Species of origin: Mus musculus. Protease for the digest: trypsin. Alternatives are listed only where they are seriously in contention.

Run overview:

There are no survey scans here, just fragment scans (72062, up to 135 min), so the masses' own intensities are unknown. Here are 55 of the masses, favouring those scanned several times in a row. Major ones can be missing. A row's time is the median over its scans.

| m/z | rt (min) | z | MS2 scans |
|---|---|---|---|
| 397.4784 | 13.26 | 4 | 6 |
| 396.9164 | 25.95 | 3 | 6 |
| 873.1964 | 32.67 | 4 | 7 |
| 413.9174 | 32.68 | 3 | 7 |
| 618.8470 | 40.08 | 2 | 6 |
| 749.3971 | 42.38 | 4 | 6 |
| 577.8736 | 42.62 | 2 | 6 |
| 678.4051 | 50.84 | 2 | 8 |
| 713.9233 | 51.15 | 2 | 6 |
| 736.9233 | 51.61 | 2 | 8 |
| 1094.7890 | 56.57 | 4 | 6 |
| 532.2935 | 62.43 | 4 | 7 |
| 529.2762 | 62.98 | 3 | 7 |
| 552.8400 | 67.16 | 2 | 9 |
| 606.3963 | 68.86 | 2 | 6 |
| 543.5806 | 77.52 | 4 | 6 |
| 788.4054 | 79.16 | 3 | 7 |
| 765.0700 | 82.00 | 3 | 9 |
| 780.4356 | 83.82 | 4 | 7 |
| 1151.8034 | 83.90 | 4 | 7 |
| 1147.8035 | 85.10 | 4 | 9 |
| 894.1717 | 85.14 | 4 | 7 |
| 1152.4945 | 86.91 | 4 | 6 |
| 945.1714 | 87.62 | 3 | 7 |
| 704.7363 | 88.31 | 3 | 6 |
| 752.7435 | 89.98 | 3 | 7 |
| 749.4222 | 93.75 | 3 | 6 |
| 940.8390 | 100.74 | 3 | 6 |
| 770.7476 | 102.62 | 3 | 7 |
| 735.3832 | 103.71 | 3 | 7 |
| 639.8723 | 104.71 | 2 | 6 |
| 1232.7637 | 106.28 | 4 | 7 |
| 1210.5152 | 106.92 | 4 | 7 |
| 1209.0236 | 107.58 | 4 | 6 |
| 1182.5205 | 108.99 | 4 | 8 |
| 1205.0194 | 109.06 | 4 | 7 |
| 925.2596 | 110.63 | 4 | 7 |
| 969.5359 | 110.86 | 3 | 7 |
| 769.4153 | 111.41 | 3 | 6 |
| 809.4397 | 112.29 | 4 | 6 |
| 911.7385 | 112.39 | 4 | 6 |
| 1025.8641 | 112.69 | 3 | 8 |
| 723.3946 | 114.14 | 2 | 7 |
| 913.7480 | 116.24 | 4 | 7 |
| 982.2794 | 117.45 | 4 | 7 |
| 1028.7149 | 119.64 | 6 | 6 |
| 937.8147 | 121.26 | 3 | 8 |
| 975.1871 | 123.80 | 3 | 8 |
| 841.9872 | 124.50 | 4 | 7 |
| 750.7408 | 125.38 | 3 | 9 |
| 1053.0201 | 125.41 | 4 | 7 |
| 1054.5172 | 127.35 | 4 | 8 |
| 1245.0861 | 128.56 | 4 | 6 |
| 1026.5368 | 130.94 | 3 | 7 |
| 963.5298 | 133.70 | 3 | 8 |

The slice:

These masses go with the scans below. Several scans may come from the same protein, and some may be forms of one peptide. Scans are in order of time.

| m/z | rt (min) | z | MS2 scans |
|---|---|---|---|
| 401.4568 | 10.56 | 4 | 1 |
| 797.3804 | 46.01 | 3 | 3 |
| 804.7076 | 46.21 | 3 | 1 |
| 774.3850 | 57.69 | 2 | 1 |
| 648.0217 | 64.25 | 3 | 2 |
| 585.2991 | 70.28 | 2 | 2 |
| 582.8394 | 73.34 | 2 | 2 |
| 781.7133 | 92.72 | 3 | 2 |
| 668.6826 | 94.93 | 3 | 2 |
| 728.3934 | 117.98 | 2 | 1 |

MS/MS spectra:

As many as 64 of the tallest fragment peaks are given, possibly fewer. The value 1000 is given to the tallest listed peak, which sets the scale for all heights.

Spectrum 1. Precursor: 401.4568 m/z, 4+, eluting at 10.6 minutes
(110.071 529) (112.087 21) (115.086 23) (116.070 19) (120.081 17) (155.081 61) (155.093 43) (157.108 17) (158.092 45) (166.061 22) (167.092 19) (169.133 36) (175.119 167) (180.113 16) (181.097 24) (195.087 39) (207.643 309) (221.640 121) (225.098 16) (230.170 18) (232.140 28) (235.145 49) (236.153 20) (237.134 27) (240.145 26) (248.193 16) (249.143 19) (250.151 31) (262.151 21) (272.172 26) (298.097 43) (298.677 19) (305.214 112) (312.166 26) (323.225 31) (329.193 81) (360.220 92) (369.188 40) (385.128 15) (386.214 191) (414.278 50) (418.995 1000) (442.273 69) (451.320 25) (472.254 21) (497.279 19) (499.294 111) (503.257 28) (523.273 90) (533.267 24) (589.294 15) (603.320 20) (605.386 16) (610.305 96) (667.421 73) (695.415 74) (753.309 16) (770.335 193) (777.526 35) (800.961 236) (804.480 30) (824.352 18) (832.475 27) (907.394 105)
Best hit: [TMTpro]-HGPVHC[Carbamidomethyl]SHGPGR via the M+1 peak - 0.99
From: Lysyl oxidase homolog 4 (Loxl4, Q924C6)
Fragment annotation: 110.071 is Imm-H | 112.087 is Imm-R-NH3 | 155.081 is internal-GP | 157.108 is y_1-H2O | 158.092 is y_1-NH3 | 167.092 is internal-HG-CO | 175.119 is y_1 | 195.087 is internal-HG | 221.640 is b_1++ | 225.098 is internal-SH | 232.140 is y_2 | 237.134 is internal-VH | 250.151 is b_2++ | 298.097 is internal-HC[Carbamidomethyl] | 298.677 is b_3++ | 305.214 is whole tag | 312.166 is y_3-NH3 | 329.193 is y_3 | 369.188 is y_4-NH3 | 385.128 is internal-HC[Carbamidomethyl]S | 386.214 is y_4 | 414.278 is a_1 | 442.273 is b_1 | 499.294 is b_2 | 523.273 is y_5 | 610.305 is y_6 | 667.421 is a_4 | 695.415 is b_4 | 753.309 is y_7-NH3 | 770.335 is y_7 | 804.480 is a_5 | 832.475 is b_5 | 907.394 is y_8

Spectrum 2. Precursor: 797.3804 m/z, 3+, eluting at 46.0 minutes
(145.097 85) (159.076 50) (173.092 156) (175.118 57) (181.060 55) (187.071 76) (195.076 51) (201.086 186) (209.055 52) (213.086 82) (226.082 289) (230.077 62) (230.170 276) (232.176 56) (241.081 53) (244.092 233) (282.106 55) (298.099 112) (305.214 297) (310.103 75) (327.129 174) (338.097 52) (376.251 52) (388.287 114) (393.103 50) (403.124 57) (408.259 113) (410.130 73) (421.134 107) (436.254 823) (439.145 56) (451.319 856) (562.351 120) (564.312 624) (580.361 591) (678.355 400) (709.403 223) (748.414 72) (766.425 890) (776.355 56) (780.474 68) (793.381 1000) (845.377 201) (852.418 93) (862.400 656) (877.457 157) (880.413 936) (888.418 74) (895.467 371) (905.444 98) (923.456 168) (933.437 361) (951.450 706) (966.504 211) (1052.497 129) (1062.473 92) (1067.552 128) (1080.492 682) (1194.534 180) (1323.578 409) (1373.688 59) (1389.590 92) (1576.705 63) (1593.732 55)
Best hit: [TMTpro]-MQNDSAENETAEGEEK[TMTpro] - 0.99
From: Caldesmon 1 (Cald1, E9QA15)
Fragment annotation: 145.097 is internal-TA-CO | 159.076 is internal-SA | 173.092 is internal-TA | 187.071 is internal-EG | 201.086 is internal-AE | 226.082 is internal-EN-H2O | 230.077 is internal-ND | 244.092 is internal-EN | 305.214 is whole tag | 408.259 is a_1 | 436.254 is b_1 | 451.319 is y_1 | 562.351 is y_2-H2O | 564.312 is b_2 | 580.361 is y_2 | 678.355 is b_3 | 709.403 is y_3 | 748.414 is y_4-H2O | 766.425 is y_4 | 776.355 is b_4-NH3 | 793.381 is b_4 | 852.418 is a_5 | 862.400 is b_5-H2O | 877.457 is y_5-H2O | 880.413 is b_5 | 895.467 is y_5 | 923.456 is a_6 | 933.437 is b_6-H2O | 951.450 is b_6 | 966.504 is y_6 | 1052.497 is a_7 | 1062.473 is b_7-H2O | 1067.552 is y_7 | 1080.492 is b_7 | 1194.534 is b_8 | 1323.578 is b_9

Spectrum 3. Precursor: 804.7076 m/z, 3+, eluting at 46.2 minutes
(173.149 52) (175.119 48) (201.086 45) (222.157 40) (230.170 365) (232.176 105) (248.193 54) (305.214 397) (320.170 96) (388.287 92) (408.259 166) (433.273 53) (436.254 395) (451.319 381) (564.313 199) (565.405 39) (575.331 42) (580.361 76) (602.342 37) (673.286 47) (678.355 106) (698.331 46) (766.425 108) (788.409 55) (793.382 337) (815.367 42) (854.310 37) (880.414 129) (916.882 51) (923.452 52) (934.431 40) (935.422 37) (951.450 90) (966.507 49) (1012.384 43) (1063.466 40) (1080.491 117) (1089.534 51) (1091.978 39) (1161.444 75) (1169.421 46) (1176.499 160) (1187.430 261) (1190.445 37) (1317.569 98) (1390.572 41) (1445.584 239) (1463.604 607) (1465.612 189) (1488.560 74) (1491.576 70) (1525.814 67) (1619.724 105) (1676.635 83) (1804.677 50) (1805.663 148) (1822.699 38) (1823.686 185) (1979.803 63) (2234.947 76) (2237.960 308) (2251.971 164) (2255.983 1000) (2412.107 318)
Relative to scan 2, this peptide measures about 21.98 Da heavier. The peaks in common include that scan's b_4, b_5, b_6, b_7, y_1, y_2, y_4 and y_6.
Best hit: [TMTpro]-MQNDSAENETAEGEEK[TMTpro] with a sodium ion in place of a proton (+21.982 Da) (unlocalised) - 0.90
From: Caldesmon 1 (Cald1, E9QA15)
Fragment annotation: 305.214 is whole tag | 408.259 is a_1 | 436.254 is b_1 | 451.319 is y_1 | 564.313 is b_2 | 580.361 is y_2 | 678.355 is b_3 | 766.425 is y_4 | 793.382 is b_4 | 880.414 is b_5 | 923.452 is a_6 | 934.431 is b_6-NH3 | 951.450 is b_6 | 966.507 is y_6 | 1063.466 is b_7-NH3 | 1080.491 is b_7 | 1619.724 is y_12 | 2412.107 is p

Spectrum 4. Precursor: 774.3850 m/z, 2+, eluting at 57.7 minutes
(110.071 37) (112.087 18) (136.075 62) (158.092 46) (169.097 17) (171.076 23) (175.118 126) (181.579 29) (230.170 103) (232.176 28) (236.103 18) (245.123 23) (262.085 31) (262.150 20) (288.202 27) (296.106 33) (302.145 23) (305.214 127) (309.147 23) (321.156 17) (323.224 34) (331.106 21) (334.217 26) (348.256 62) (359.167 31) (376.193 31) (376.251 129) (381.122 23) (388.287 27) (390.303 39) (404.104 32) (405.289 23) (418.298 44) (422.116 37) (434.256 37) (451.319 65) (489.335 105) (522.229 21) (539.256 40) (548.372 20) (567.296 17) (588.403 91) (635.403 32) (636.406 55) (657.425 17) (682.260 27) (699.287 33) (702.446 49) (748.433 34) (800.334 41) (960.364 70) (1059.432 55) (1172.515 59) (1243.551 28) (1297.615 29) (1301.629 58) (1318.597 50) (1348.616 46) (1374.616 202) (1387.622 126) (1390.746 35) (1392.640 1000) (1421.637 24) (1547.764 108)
Best hit: [TMTpro]-ALVC[Carbamidomethyl]TC[Carbamidomethyl]YGGSR - 0.99
From: Fibronectin (Fn1, P11276)
Fragment annotation: 112.087 is Imm-R-NH3 | 136.075 is Imm-Y | 158.092 is y_1-NH3 | 175.118 is y_1 | 245.123 is y_2-NH3 | 262.150 is y_2 | 302.145 is y_3-NH3 | 305.214 is whole tag | 348.256 is a_1 | 359.167 is y_4-NH3 | 376.193 is y_4 | 376.251 is b_1 | 381.122 is internal-C[Carbamidomethyl]YG | 404.104 is internal-C[Carbamidomethyl]TC[Carbamidomethyl]-H2O | 422.116 is internal-C[Carbamidomethyl]TC[Carbamidomethyl] | 489.335 is b_2 | 522.229 is y_5-NH3 | 539.256 is y_5 | 588.403 is b_3 | 682.260 is y_6-NH3 | 699.287 is y_6 | 748.433 is b_4 | 800.334 is y_7 | 960.364 is y_8 | 1059.432 is y_9 | 1172.515 is y_10 | 1547.764 is p

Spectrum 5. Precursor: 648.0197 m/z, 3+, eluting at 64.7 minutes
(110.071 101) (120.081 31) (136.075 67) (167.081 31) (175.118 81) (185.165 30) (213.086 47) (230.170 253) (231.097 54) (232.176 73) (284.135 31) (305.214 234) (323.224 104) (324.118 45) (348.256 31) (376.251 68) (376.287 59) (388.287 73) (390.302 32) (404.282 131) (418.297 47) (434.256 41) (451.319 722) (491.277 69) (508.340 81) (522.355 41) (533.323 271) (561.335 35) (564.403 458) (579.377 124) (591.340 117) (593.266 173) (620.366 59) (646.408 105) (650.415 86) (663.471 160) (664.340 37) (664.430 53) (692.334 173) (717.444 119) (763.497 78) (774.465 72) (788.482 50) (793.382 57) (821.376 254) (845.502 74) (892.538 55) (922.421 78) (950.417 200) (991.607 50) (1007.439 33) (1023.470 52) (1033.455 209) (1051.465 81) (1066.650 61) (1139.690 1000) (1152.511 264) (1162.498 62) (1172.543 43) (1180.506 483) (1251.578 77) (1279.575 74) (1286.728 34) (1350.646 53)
Best hit: SGRYEVEETEVVIK[TMTpro] - 0.99
From: Caldesmon 1 (Cald1, E9QA15)
Fragment annotation: 136.075 is Imm-Y | 284.135 is b_3-NH3 | 305.214 is whole tag | 451.319 is y_1 | 561.335 is y_7++ | 564.403 is y_2 | 593.266 is b_5 | 663.471 is y_3 | 664.340 is a_6 | 692.334 is b_6 | 793.382 is a_7 | 821.376 is b_7 | 922.421 is a_8 | 950.417 is b_8 | 1023.470 is a_9 | 1033.455 is b_9-H2O | 1051.465 is b_9 | 1152.511 is a_10 | 1162.498 is b_10-H2O | 1180.506 is b_10 | 1251.578 is a_11 | 1279.575 is b_11

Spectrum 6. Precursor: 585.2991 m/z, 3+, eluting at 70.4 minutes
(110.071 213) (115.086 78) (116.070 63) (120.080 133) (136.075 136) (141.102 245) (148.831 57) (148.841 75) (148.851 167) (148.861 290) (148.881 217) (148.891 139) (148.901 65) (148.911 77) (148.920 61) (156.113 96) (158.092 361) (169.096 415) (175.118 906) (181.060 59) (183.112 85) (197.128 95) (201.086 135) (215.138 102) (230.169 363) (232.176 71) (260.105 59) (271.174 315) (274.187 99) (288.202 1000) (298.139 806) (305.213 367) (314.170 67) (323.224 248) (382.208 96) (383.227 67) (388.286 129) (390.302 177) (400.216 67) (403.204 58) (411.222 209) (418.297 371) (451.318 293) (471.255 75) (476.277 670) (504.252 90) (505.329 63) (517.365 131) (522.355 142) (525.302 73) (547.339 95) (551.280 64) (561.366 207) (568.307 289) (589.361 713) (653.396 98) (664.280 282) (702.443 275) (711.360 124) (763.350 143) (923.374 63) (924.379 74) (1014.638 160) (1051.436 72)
Best hit: [TMTpro]-GNLLQC[Carbamidomethyl]VC[Carbamidomethyl]TGNGR via the M+1 peak - 0.99
From: Fibronectin (Fn1, P11276)
Fragment annotation: 158.092 is y_1-NH3 | 175.118 is y_1 | 305.213 is whole tag | 403.204 is y_4 | 476.277 is b_2 | 504.252 is y_5 | 561.366 is a_3 | 589.361 is b_3 | 664.280 is y_6 | 702.443 is b_4 | 763.350 is y_7 | 923.374 is y_8 | 924.379 is y_8 iso1 | 1051.436 is y_9

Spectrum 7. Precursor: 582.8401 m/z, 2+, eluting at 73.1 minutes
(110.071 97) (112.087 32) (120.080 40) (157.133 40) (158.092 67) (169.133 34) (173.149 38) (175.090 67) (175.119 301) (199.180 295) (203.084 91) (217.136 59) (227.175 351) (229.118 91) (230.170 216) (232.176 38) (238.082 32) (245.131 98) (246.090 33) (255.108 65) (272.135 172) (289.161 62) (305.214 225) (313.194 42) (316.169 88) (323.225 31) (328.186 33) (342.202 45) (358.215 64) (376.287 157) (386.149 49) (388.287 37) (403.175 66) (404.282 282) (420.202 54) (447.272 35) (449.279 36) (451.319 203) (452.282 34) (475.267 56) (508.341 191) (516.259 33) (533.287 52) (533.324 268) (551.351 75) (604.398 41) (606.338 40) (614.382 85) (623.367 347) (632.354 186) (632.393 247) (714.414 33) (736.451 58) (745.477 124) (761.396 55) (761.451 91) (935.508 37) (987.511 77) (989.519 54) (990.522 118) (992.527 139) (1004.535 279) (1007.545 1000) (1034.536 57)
Best hit: [TMTpro]-VEVLMNR - 0.99
From: Lysyl oxidase homolog 4 (Loxl4, Q924C6)
Fragment annotation: 112.087 is Imm-R-NH3 | 158.092 is y_1-NH3 | 175.119 is y_1 | 272.135 is y_2-NH3 | 289.161 is y_2 | 305.214 is whole tag | 342.202 is internal-EVL | 376.287 is a_1 | 403.175 is y_3-NH3 | 404.282 is b_1 | 420.202 is y_3 | 516.259 is y_4-NH3 | 533.287 is y_4 | 533.324 is b_2 | 604.398 is a_3 | 614.382 is b_3-H2O | 632.354 is y_5 | 632.393 is b_3 | 745.477 is b_4 | 761.396 is y_6

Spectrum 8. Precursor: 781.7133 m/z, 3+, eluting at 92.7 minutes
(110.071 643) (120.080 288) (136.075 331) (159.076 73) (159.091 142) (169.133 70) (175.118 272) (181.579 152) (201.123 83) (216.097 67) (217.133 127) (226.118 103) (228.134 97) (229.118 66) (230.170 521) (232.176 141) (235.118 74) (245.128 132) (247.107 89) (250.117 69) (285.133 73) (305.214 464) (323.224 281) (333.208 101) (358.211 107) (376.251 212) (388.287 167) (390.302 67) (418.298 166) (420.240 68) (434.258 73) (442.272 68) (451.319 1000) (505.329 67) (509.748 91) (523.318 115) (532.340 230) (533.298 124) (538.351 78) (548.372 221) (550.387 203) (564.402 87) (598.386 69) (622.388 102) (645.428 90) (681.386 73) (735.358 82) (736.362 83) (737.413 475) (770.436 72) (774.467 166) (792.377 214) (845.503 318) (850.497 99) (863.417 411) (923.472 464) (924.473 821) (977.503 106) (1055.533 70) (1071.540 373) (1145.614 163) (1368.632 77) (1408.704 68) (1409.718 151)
Best hit: [TMTpro]-GGNSN[Deamidated]GALC[Carbamidomethyl]HFPFLYNNR - 0.60; alternatively none of these - 0.40
From: Fibronectin (Fn1, P11276), if the peptide is right
Fragment annotation: 110.071 is Imm-H | 120.080 is Imm-F | 136.075 is Imm-Y | 175.118 is y_1 | 305.214 is whole tag | 358.211 is internal-PFL | 533.298 is b_3 | 735.358 is b_5 | 792.377 is b_6 | 863.417 is b_7 | 923.472 is y_7

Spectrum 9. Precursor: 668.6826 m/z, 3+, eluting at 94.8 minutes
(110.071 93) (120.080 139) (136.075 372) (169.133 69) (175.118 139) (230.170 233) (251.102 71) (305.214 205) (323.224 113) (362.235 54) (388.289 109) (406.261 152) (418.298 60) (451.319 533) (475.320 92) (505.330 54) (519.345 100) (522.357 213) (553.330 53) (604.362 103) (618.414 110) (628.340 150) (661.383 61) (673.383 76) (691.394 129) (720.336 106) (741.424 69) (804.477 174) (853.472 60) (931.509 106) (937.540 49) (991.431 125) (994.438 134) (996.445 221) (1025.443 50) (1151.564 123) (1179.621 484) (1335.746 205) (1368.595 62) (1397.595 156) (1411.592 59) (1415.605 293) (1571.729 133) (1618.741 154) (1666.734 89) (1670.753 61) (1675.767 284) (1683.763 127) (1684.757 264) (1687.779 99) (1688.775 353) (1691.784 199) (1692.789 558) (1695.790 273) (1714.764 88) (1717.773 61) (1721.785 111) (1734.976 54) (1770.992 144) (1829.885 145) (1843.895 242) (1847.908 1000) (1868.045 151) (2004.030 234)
Best hit: unknown

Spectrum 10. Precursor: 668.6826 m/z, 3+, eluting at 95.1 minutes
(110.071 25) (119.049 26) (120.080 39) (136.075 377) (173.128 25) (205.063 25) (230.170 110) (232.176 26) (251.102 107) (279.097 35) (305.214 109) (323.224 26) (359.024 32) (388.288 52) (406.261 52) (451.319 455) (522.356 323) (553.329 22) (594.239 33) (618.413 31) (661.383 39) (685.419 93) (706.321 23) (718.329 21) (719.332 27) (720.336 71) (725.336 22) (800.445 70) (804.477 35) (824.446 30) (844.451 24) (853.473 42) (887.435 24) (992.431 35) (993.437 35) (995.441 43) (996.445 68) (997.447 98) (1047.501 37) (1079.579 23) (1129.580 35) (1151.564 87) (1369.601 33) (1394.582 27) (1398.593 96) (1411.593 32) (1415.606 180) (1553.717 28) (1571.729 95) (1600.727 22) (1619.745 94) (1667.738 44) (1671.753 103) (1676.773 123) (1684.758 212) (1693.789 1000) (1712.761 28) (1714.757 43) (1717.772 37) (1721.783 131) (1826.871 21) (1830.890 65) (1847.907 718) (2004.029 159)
Best hit: [TMTpro]-TFYQIGDSWEK[TMTpro] with a sodium ion in place of a proton (+21.982 Da); the site is not settled - 0.90
From: Fibronectin (Fn1, P11276)
Fragment annotation: 120.080 is Imm-F | 136.075 is Imm-Y | 305.214 is whole tag | 406.261 is b_1 | 451.319 is y_1 | 553.329 is b_2 | 844.451 is b_4 | 853.473 is y_4 | 1047.501 is y_6 | 1151.564 is b_7 | 1553.717 is b_10 | 2004.029 is p

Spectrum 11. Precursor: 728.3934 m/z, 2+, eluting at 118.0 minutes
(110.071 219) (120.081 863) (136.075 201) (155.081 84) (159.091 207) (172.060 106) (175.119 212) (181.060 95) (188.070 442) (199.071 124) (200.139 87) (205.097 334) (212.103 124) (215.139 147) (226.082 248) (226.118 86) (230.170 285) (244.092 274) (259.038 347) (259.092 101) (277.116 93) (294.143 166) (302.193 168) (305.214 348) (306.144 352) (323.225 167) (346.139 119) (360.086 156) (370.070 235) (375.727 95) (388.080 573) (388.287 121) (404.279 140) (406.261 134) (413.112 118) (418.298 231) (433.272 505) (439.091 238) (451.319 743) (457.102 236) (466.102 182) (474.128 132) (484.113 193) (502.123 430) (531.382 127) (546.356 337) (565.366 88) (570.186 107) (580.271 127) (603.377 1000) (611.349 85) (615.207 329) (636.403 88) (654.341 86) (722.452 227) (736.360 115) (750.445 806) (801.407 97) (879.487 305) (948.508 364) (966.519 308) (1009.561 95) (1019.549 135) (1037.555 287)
Best hit: [TMTpro]-QLGFESALTW - 0.99
From: Lysyl oxidase homolog 4 (Loxl4, Q924C6)
Fragment annotation: 120.081 is Imm-F | 159.091 is Imm-W | 205.097 is y_1 | 305.214 is whole tag | 306.144 is y_2 | 433.272 is b_1 | 546.356 is b_2 | 603.377 is b_3 | 722.452 is a_4 | 750.445 is b_4 | 879.487 is b_5 | 948.508 is b_6-H2O | 966.519 is b_6 | 1009.561 is a_7 | 1019.549 is b_7-H2O | 1037.555 is b_7

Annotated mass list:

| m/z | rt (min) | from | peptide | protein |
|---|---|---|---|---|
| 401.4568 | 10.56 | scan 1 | [TMTpro]-HGPVHC[Carbamidomethyl]SHGPGR via the M+1 peak | Loxl4 |
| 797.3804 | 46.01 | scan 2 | [TMTpro]-MQNDSAENETAEGEEK[TMTpro] | Cald1 |
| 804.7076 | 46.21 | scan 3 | [TMTpro]-MQNDSAENETAEGEEK[TMTpro] with a sodium ion in place of a proton (+21.982 Da); the site is not settled | Cald1 |
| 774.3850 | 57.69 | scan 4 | [TMTpro]-ALVC[Carbamidomethyl]TC[Carbamidomethyl]YGGSR | Fn1 |
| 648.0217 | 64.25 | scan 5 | SGRYEVEETEVVIK[TMTpro] | Cald1 |
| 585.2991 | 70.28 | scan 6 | [TMTpro]-GNLLQC[Carbamidomethyl]VC[Carbamidomethyl]TGNGR via the M+1 peak | Fn1 |
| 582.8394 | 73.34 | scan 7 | [TMTpro]-VEVLMNR | Loxl4 |
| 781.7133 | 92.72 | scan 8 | [TMTpro]-GGNSN[Deamidated]GALC[Carbamidomethyl]HFPFLYNNR (uncertain) | Fn1, if the peptide is right |
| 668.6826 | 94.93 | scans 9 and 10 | [TMTpro]-TFYQIGDSWEK[TMTpro] with a sodium ion in place of a proton (+21.982 Da); the site is not settled | Fn1 |
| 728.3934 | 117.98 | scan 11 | [TMTpro]-QLGFESALTW | Loxl4 |

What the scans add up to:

- Scans 1, 7 and 11: 3 peptides of Lysyl oxidase homolog 4 (Loxl4, Q924C6). These scans cover residues 74-83, 325-331 and 511-522 of its 757 residues.
- Scans 2, 3 and 5: 2 peptides of Caldesmon 1 (Cald1, E9QA15). These scans cover residues 137-152 and 157-170 of its 768 residues.
- Scans 4, 6 and 10: 3 peptides of Fibronectin (Fn1, P11276). These scans cover residues 74-84, 254-266 and 568-578 of its 2477 residues. Scan 8 may belong here too.